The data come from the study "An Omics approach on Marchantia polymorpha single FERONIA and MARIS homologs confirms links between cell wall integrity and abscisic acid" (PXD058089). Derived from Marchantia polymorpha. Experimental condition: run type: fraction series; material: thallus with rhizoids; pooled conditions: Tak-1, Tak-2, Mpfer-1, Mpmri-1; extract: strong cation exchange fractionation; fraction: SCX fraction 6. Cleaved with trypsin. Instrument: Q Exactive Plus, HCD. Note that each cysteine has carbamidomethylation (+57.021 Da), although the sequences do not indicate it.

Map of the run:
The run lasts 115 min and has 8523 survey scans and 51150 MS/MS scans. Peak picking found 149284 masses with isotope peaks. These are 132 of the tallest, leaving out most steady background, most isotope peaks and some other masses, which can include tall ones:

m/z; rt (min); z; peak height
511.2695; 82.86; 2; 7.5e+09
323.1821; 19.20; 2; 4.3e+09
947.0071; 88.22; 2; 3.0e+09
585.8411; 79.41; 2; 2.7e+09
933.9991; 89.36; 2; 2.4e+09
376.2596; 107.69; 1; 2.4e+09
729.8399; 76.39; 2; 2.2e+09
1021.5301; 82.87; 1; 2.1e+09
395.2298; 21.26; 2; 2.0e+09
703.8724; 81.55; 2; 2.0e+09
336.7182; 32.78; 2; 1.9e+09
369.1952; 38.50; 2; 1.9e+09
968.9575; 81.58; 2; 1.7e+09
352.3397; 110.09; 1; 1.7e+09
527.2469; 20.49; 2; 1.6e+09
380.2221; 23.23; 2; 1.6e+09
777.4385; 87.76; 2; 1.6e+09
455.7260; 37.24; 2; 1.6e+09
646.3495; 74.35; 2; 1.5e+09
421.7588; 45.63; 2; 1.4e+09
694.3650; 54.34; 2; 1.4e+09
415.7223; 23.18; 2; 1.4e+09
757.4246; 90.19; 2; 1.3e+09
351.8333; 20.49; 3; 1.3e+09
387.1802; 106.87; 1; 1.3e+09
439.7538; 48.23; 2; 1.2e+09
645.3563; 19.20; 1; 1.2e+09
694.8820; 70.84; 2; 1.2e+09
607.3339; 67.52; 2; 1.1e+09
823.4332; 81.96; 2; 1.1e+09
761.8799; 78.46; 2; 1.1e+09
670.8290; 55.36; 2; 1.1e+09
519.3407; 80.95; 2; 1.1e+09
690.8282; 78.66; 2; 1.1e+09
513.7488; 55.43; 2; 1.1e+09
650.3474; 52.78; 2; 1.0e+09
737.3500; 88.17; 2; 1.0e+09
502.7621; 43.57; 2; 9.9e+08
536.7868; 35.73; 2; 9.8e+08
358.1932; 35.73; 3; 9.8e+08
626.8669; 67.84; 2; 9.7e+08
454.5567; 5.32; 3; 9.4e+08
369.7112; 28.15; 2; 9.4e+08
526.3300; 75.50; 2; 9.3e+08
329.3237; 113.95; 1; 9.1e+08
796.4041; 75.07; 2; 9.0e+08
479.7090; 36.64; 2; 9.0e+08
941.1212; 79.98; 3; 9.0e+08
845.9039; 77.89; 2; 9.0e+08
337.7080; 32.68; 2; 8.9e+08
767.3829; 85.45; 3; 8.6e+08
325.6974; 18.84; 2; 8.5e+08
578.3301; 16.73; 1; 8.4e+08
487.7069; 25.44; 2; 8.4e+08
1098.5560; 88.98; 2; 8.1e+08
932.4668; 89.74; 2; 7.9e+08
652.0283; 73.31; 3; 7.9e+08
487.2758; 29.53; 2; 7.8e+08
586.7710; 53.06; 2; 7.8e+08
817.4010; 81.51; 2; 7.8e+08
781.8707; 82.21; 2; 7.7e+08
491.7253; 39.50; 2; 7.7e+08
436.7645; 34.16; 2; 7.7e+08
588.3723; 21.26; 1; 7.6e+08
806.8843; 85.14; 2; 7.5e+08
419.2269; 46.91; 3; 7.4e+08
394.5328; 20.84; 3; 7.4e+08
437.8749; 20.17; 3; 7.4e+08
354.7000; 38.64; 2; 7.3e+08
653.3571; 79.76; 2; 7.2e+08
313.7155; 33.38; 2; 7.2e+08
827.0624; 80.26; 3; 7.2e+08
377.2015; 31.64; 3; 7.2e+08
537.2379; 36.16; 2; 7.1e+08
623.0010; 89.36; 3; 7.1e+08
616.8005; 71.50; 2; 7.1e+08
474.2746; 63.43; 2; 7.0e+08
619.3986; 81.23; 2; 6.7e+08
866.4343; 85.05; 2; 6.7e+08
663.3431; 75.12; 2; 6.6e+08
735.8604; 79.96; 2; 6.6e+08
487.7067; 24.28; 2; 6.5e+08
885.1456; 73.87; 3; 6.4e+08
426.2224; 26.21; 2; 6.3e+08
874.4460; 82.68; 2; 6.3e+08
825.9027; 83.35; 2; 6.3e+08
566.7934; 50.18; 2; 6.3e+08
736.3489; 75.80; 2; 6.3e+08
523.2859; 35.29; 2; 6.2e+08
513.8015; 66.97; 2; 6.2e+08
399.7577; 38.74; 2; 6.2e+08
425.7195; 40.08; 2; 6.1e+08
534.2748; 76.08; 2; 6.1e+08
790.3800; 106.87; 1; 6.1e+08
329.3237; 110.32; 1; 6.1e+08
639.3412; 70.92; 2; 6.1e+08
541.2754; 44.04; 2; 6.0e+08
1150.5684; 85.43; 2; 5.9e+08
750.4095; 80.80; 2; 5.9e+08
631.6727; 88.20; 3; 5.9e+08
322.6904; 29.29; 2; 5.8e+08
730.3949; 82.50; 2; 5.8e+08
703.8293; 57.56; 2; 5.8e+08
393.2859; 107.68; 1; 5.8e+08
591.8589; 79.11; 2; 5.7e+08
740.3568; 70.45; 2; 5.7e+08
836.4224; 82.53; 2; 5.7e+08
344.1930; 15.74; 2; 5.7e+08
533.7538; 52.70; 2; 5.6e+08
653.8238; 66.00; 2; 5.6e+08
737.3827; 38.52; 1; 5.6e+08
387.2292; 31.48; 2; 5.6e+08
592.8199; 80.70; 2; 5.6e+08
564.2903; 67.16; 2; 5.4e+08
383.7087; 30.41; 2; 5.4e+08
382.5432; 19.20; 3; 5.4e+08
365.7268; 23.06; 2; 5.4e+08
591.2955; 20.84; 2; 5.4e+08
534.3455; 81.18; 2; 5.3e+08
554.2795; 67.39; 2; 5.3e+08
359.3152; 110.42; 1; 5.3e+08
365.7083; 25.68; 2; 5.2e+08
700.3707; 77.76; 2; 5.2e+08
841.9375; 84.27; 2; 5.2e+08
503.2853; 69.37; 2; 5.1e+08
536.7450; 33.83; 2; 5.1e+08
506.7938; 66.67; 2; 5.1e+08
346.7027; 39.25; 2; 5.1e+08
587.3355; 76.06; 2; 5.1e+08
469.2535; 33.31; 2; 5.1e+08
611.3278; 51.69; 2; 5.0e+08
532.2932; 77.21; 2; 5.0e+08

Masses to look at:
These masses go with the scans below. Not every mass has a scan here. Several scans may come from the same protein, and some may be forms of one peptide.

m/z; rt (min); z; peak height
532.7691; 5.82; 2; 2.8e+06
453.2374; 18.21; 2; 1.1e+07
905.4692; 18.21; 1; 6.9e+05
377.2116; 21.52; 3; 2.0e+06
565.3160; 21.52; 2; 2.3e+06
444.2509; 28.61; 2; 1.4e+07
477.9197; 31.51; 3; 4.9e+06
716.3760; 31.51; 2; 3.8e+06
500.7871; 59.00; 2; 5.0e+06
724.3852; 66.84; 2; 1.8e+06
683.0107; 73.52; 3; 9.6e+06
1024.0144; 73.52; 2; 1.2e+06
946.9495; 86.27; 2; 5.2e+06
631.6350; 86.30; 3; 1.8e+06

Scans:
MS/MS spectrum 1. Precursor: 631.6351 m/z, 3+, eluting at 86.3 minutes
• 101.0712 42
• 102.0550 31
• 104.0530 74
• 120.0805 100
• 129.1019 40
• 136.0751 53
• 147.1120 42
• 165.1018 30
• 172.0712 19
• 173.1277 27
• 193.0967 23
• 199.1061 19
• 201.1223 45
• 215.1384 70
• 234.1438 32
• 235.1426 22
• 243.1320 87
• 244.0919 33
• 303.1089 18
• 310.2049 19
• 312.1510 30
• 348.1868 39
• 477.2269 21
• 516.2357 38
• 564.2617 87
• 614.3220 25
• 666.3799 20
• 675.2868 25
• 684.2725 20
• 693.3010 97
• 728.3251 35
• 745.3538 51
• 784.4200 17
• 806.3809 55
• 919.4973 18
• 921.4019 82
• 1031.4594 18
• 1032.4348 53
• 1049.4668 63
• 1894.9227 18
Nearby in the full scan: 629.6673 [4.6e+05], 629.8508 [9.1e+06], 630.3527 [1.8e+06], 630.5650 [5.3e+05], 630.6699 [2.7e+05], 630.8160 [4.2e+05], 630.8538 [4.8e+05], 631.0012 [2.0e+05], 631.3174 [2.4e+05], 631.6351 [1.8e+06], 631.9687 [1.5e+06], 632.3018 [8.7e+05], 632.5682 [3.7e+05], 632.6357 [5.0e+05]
Possible identities:
1) LESLGNMVQDLESENSK | 99%
Interpreted peaks:
| m/z | ion |
|---|---|
| 693.3010 | y6 |
| 243.1320 | b2 |
| 564.2617 | y5 |
| 921.4019 | y8 |
| 104.0530 | imm(M) |
| 215.1384 | a2 |
| 1049.4668 | y9 |
| 806.3809 | y7 |
| 1032.4348 | y9-NH3 |
| 745.3538 | b7 |
| 201.1223 | internal-SL |
| 101.0712 | imm(Q) |
| 147.1120 | y1 |
| 129.1019 | y1-H2O |
| 348.1868 | y3 |
| 516.2357 | y9-H2O^2 |
| 728.3251 | b7-NH3 |
| 244.0919 | internal-QD |
| 234.1438 | y2 |
| 102.0550 | imm(E) |
| 312.1510 | b3-H2O |
| 173.1277 | internal-SL-CO |
| 675.2868 | y6-H2O |
| 477.2269 | y4 |
| 172.0712 | internal-GN |
| 1031.4594 | y9-H2O |
| 303.1089 | internal-GNM |

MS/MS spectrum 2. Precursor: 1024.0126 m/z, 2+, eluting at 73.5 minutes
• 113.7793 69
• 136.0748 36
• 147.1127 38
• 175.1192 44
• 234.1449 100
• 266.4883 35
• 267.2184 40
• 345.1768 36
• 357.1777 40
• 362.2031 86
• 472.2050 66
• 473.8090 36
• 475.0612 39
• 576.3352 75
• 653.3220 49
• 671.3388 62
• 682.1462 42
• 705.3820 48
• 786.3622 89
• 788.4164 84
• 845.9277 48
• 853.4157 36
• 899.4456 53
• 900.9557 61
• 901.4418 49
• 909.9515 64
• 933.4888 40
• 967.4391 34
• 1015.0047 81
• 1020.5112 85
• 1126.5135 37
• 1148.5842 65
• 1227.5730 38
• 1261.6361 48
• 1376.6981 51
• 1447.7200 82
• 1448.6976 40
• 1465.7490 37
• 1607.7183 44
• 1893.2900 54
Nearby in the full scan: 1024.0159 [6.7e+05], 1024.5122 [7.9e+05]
Possible identities:
1) LDQDKADLQSDIETLQSK | 99%
Interpreted peaks:
| m/z | ion |
|---|---|
| 234.1449 | y2 |
| 786.3622 | b7 |
| 362.2031 | y3 |
| 1020.5112 | y9 |
| 788.4164 | y14^2 |
| 1447.7200 | y13 |
| 1015.0047 | p-H2O^2 |
| 576.3352 | y5 |
| 472.2050 | b4 |
| 1148.5842 | y10 |
| 909.9515 | y16^2 |
| 671.3388 | b6 |
| 900.9557 | y16-H2O^2 |
| 899.4456 | b8 |
| 1376.6981 | y12 |
| 653.3220 | b6-H2O |
| 901.4418 | y16-NH3^2 |
| 705.3820 | y6 |
| 845.9277 | y15^2 |
| 357.1777 | b3 |
| 933.4888 | y8 |
| 147.1127 | y1 |
| 345.1768 | y3-NH3 |

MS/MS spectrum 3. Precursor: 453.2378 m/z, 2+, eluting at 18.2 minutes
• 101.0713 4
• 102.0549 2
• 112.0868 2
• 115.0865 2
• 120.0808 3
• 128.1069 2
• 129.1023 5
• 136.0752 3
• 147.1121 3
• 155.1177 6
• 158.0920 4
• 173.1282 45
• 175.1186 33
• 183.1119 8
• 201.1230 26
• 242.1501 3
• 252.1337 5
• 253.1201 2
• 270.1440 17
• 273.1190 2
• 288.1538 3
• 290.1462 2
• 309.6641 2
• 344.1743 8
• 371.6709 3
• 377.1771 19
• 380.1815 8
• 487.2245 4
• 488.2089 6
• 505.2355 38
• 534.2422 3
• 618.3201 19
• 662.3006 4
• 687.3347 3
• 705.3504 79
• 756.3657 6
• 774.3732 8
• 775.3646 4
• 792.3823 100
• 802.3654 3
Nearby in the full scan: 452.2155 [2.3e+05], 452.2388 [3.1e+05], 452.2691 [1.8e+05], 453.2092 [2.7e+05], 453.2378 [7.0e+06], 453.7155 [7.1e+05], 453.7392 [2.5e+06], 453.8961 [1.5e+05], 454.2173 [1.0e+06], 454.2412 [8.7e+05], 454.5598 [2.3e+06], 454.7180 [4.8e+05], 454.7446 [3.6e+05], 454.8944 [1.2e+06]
Possible identities:
1) ISSLQSDR | 99%
Interpreted peaks:
| m/z | ion |
|---|---|
| 792.3823 | y7 |
| 705.3504 | y6 |
| 173.1282 | a2 |
| 505.2355 | y4 |
| 175.1186 | y1 |
| 201.1230 | b2 |
| 377.1771 | y3 |
| 618.3201 | y5 |
| 270.1440 | b3-H2O |
| 183.1119 | b2-H2O |
| 774.3732 | y7-H2O |
| 344.1743 | y6-H2O^2 |
| 488.2089 | y4-NH3 |
| 101.0713 | imm(Q) |
| 487.2245 | y4-H2O |
| 158.0920 | y1-NH3 |
| 242.1501 | internal-LQ |
| 288.1538 | b3 |
| 687.3347 | y6-H2O |
| 253.1201 | y4^2 |
| 273.1190 | y2-NH3 |
| 309.6641 | y5^2 |
| 112.0868 | imm(R-NH3) |
| 290.1462 | y2 |

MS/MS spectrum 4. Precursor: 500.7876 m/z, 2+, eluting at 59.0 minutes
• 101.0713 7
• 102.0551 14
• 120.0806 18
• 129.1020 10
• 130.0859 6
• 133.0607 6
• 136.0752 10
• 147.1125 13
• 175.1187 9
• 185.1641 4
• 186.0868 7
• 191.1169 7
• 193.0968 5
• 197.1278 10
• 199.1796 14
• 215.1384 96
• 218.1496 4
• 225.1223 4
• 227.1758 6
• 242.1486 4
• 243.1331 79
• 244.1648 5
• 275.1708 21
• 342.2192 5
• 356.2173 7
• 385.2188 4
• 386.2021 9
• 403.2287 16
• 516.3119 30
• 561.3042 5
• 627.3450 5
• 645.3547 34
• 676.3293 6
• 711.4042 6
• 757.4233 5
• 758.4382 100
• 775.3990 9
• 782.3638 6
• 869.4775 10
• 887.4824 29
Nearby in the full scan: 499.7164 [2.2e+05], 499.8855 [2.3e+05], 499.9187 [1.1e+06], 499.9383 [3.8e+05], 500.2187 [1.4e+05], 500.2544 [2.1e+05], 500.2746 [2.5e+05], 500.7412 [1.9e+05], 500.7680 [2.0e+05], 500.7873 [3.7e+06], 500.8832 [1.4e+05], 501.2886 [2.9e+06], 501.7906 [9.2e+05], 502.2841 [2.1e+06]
Possible identities:
1) LELELQGAK | 99%
Interpreted peaks:
| m/z | ion |
|---|---|
| 758.4382 | y7 |
| 215.1384 | a2 |
| 243.1331 | b2 |
| 645.3547 | y6 |
| 516.3119 | y5 |
| 887.4824 | y8 |
| 275.1708 | y3 |
| 403.2287 | y4 |
| 102.0551 | imm(E) |
| 147.1125 | y1 |
| 129.1020 | y1-H2O |
| 869.4775 | y8-H2O |
| 386.2021 | y4-NH3 |
| 101.0713 | imm(Q) |
| 356.2173 | b3 |
| 186.0868 | internal-QG |
| 130.0859 | y1-NH3 |
| 627.3450 | y6-H2O |
| 242.1486 | internal-LQ |
| 225.1223 | b2-H2O |
| 385.2188 | y4-H2O |
| 218.1496 | y2 |

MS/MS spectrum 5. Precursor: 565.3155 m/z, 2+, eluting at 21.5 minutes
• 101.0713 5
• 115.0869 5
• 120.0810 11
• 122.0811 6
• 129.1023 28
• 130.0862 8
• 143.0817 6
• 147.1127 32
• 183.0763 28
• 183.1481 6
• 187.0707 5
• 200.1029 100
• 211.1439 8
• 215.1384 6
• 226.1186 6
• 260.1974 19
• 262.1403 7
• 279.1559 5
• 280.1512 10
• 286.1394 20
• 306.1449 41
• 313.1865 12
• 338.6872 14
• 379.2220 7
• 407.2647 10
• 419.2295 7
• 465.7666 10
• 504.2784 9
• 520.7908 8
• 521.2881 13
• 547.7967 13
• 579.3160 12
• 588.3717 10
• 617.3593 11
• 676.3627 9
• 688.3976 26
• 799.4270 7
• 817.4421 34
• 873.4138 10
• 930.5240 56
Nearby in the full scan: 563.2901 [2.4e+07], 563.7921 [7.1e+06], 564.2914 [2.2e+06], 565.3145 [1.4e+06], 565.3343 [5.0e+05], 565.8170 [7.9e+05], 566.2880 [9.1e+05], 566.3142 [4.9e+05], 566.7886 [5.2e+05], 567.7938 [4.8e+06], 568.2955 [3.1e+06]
Possible identities:
1) AQIEALNKDK | 99%
Interpreted peaks:
| m/z | ion |
|---|---|
| 200.1029 | b2 |
| 930.5240 | y8 |
| 817.4421 | y7 |
| 147.1127 | y1 |
| 183.0763 | b2-NH3 |
| 129.1023 | y1-H2O |
| 688.3976 | y6 |
| 313.1865 | b3 |
| 617.3593 | y5 |
| 465.7666 | y8^2 |
| 504.2784 | y4 |
| 130.0862 | y1-NH3 |
| 520.7908 | y9-H2O^2 |
| 262.1403 | y2 |
| 799.4270 | y7-H2O |
| 101.0713 | imm(Q) |

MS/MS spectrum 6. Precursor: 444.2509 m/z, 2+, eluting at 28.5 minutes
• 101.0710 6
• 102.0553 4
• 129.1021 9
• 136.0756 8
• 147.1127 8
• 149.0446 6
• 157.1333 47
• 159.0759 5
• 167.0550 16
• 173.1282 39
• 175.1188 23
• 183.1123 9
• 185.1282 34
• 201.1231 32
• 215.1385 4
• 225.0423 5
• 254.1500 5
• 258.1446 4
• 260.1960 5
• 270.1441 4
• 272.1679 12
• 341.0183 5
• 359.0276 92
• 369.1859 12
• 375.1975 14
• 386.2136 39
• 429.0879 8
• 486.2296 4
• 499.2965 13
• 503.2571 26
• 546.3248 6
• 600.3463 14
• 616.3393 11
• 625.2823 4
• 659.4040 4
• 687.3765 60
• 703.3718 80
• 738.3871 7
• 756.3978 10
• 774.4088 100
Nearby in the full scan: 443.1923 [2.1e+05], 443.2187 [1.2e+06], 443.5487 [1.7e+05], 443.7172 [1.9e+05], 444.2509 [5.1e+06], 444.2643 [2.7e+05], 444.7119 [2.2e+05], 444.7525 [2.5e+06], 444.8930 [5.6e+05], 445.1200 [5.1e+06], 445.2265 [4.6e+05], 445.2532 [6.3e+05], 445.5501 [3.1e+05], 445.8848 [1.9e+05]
Possible identities:
1) LASLQAER | 60%
2) LASLQEAR | 40%
The evidence is split between these peptides.
Interpreted peaks, taking the likeliest candidate:
| m/z | ion |
|---|---|
| 774.4088 | y7 |
| 703.3718 | y6 |
| 157.1333 | a2 |
| 185.1282 | b2 |
| 503.2571 | y4 |
| 175.1188 | y1 |
| 375.1975 | y3 |
| 616.3393 | y5 |
| 756.3978 | y7-H2O |
| 101.0710 | imm(Q) |
| 254.1500 | b3-H2O |
| 159.0759 | internal-AS |
| 102.0553 | imm(E) |
| 486.2296 | y4-NH3 |
Further peaks fit a co-eluting peptide: ISSTLPNR, charge 2, m/z 444.25; its peaks: b2 201.1231, y3 386.2136, y4 499.2965, y5 600.3463, y6 687.3765

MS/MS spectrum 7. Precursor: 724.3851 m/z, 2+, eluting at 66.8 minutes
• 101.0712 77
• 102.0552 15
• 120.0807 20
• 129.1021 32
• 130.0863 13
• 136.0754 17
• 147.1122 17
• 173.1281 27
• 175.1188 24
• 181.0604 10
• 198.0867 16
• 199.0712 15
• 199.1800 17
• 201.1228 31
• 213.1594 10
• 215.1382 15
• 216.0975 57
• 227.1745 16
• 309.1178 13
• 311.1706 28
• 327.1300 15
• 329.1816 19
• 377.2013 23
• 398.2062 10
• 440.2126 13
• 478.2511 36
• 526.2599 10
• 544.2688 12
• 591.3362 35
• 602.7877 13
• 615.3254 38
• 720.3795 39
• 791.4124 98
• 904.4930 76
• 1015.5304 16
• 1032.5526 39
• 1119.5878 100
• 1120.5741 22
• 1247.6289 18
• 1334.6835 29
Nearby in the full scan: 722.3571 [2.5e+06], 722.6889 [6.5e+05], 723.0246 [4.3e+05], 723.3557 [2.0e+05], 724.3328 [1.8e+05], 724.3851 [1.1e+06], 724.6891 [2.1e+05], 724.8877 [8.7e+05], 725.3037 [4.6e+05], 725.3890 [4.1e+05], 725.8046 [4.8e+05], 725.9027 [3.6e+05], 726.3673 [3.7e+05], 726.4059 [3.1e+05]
Possible identities:
1) ISQSQLAELTTEK | 99%
Interpreted peaks:
| m/z | ion |
|---|---|
| 1119.5878 | y10 |
| 791.4124 | y7 |
| 101.0712 | imm(Q) |
| 904.4930 | y8 |
| 216.0975 | internal-SQ |
| 720.3795 | y6 |
| 1032.5526 | y9 |
| 615.3254 | y11-H2O^2 |
| 478.2511 | y4 |
| 591.3362 | y5 |
| 129.1021 | y1-H2O |
| 201.1228 | b2 |
| 1334.6835 | y12 |
| 311.1706 | b3-H2O |
| 173.1281 | a2 |
| 377.2013 | y3 |
| 329.1816 | b3 |
| 1247.6289 | y11 |
| 147.1122 | y1 |
| 1015.5304 | y9-NH3 |
| 198.0867 | internal-SQ-H2O |
| 102.0552 | imm(E) |
| 215.1382 | internal-LT |
| 130.0863 | y1-NH3 |
| 544.2688 | b5 |
| 526.2599 | b5-H2O |
| 398.2062 | b4-H2O |

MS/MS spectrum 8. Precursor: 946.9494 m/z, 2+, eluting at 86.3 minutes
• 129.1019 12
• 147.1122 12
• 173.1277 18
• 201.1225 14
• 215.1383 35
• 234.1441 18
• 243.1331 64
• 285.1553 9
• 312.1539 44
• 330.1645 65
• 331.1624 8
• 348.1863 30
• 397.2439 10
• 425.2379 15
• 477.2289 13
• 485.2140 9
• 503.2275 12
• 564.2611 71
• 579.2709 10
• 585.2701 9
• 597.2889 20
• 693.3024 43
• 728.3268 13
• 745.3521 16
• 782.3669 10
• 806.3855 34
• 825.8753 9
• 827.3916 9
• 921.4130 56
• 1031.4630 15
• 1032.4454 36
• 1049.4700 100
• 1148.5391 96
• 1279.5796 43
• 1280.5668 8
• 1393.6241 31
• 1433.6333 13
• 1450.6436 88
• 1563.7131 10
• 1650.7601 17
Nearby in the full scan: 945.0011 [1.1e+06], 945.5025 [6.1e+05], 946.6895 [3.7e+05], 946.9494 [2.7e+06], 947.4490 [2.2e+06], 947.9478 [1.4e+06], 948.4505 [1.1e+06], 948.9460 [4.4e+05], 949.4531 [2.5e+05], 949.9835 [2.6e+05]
Same neutral mass as scan 1, in a different charge state and at about the same time. Shared peaks include scan 1's y2, y3, y4, y5, y6, y7, y8 and y9.
Possible identities:
1) LESLGNMVQDLESENSK | 99%
Interpreted peaks:
| m/z | ion |
|---|---|
| 1049.4700 | y9 |
| 1148.5391 | y10 |
| 1450.6436 | y13 |
| 564.2611 | y5 |
| 330.1645 | b3 |
| 243.1331 | b2 |
| 921.4130 | y8 |
| 312.1539 | b3-H2O |
| 1279.5796 | y11 |
| 693.3024 | y6 |
| 1032.4454 | y9-NH3 |
| 215.1383 | a2 |
| 806.3855 | y7 |
| 1393.6241 | y12 |
| 348.1863 | y3 |
| 597.2889 | b6-NH3 |
| 173.1277 | internal-SL-CO |
| 234.1441 | y2 |
| 1650.7601 | y15 |
| 745.3521 | b7 |
| 425.2379 | b4-H2O |
| 1031.4630 | y9-H2O |
| 201.1225 | internal-SL |
| 477.2289 | y4 |
| 728.3268 | b7-NH3 |
| 129.1019 | y1-H2O |
| 147.1122 | y1 |
| 782.3669 | y14^2 |
| 1563.7131 | y14 |
| 827.3916 | b8-NH3 |
| 825.8753 | y15^2 |
| 285.1553 | internal-LGN |
| 331.1624 | y3-NH3 |

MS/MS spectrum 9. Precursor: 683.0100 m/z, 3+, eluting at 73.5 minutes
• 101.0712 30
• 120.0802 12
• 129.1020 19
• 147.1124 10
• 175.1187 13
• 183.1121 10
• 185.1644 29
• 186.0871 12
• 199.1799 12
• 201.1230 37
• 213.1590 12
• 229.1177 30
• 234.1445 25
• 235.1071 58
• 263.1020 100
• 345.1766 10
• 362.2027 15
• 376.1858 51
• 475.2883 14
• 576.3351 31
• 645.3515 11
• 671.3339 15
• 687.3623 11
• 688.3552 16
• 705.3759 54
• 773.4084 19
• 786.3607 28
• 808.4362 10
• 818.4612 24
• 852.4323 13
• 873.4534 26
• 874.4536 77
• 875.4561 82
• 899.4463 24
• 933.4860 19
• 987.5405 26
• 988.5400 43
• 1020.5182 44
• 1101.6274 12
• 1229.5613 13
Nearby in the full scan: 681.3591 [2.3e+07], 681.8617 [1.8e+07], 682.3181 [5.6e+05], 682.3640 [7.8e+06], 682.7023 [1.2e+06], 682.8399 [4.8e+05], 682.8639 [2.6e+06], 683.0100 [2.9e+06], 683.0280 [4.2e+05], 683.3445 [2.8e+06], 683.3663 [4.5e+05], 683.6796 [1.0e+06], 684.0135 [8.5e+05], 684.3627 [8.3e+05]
The same neutral mass as scan 2, at another charge and at about the same time. Shared peaks include scan 2's b8, y1, y2, y3, y5, y6, y8 and y9.
Possible identities:
1) LDQDKADLQSDIETLQSK | 99%
Interpreted peaks:
| m/z | ion |
|---|---|
| 705.3759 | y6 |
| 1020.5182 | y9 |
| 201.1230 | a2 |
| 576.3351 | y5 |
| 101.0712 | imm(Q) |
| 229.1177 | b2 |
| 786.3607 | b7 |
| 234.1445 | y2 |
| 899.4463 | b8 |
| 818.4612 | y7 |
| 129.1020 | y1-H2O |
| 933.4860 | y8 |
| 688.3552 | y6-NH3 |
| 362.2027 | y3 |
| 671.3339 | b6 |
| 475.2883 | y4 |
| 1229.5613 | b11 |
| 687.3623 | y6-H2O |
| 147.1124 | y1 |
| 345.1766 | y3-NH3 |

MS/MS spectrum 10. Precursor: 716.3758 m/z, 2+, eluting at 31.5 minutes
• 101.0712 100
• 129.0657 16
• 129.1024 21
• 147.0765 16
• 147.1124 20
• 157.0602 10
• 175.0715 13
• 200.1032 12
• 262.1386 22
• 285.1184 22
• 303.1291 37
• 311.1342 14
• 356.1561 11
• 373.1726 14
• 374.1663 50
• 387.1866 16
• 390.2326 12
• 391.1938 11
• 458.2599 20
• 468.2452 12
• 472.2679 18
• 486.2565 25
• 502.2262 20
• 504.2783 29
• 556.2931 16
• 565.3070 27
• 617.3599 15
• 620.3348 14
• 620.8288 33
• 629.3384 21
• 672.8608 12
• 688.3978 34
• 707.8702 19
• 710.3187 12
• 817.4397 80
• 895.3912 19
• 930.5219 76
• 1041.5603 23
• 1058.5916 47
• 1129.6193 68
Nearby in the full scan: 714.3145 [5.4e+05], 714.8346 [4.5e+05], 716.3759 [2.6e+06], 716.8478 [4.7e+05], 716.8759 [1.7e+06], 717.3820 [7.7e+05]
Against scan 5, the neutral mass is about 302.12 Da heavier. Shared peaks include scan 5's y1, y2, y4, y5, y6, y7 and y8. Shifted by that mass: scan 5's b2 to 502.2262 (b5 here).
Possible identities:
1) SSQAQIEALNKDK | 99%
Interpreted peaks:
| m/z | ion |
|---|---|
| 101.0712 | imm(Q) |
| 817.4397 | y7 |
| 930.5219 | y8 |
| 1129.6193 | y10 |
| 374.1663 | b4 |
| 1058.5916 | y9 |
| 303.1291 | b3 |
| 688.3978 | y6 |
| 620.8288 | y11-NH3^2 |
| 504.2783 | y4 |
| 565.3070 | y10^2 |
| 1041.5603 | y9-NH3 |
| 285.1184 | b3-H2O |
| 262.1386 | y2 |
| 129.1024 | y1-H2O |
| 629.3384 | y11^2 |
| 147.1124 | y1 |
| 502.2262 | b5 |
| 707.8702 | p-NH3^2 |
| 147.0765 | a2 |
| 617.3599 | y5 |
| 620.3348 | y11-H2O^2 |
| 175.0715 | b2 |
| 200.1032 | internal-QA |
| 672.8608 | y12^2 |
| 390.2326 | y3 |
| 356.1561 | b4-H2O |
| 157.0602 | b2-H2O |

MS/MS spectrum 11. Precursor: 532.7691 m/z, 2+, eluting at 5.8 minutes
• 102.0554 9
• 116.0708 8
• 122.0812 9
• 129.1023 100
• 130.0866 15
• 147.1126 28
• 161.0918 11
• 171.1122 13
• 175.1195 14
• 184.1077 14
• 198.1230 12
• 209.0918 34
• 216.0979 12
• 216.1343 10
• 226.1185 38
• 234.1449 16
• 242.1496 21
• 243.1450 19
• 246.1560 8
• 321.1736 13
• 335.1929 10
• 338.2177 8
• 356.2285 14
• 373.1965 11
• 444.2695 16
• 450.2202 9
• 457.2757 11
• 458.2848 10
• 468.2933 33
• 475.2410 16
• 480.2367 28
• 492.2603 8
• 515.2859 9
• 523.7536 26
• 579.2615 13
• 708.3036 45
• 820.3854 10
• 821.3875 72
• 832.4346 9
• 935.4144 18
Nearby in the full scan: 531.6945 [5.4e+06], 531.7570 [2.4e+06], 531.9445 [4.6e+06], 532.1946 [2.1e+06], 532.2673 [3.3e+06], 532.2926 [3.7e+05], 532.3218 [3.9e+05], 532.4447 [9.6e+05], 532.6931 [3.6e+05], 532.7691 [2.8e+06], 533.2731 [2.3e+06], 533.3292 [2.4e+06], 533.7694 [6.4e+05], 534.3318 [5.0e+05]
Possible identities:
1) NKLEEESSK with an M+1 precursor | 99%
Interpreted peaks:
| m/z | ion |
|---|---|
| 129.1023 | y1-H2O |
| 821.3875 | y7 |
| 708.3036 | y6 |
| 226.1185 | b2-NH3 |
| 147.1126 | y1 |
| 523.7536 | p-NH3^2 |
| 243.1450 | b2 |
| 234.1449 | y2 |
| 475.2410 | y8^2 |
| 130.0866 | y1-NH3 |
| 356.2285 | b3 |
| 579.2615 | y5 |
| 321.1736 | y3 |
| 216.1343 | y2-H2O |
| 102.0554 | imm(E) |
| 450.2202 | y4 |
| 338.2177 | b3-H2O |

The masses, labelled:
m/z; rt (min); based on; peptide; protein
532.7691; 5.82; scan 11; NKLEEESSK with an M+1 precursor; C2 domain-containing protein (A0A176WS12)
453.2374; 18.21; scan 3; ISSLQSDR; C2 domain-containing protein (A0A176WS12)
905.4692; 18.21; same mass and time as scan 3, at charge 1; ISSLQSDR; C2 domain-containing protein (A0A176WS12)
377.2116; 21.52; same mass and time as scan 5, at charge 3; AQIEALNKDK; C2 domain-containing protein (A0A176WS12)
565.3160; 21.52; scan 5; AQIEALNKDK; C2 domain-containing protein (A0A176WS12)
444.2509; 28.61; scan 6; LASLQAER (uncertain); C2 domain-containing protein (A0A176WS12), if the peptide is right
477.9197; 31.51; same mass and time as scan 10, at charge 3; SSQAQIEALNKDK; C2 domain-containing protein (A0A176WS12)
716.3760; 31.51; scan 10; SSQAQIEALNKDK; C2 domain-containing protein (A0A176WS12)
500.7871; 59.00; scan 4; LELELQGAK; C2 domain-containing protein (A0A176WS12)
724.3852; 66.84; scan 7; ISQSQLAELTTEK; C2 domain-containing protein (A0A176WS12)
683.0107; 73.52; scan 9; LDQDKADLQSDIETLQSK; C2 domain-containing protein (A0A176WS12)
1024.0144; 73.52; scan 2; LDQDKADLQSDIETLQSK; C2 domain-containing protein (A0A176WS12)
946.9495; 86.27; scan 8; LESLGNMVQDLESENSK; C2 domain-containing protein (A0A176WS12)
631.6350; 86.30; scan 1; LESLGNMVQDLESENSK; C2 domain-containing protein (A0A176WS12)

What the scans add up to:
- Scans 1, 2, 3, 4, 5, 7, 8, 9, 10 and 11: 8 peptides of C2 domain-containing protein (AXG93_879s1070, A0A176WS12). These scans cover residues 803-820, 835-842, 906-914, 1000-1016, 1095-1103, 1157-1169 and 1241-1253 of its 1505 residues. Scan 6 may belong here too.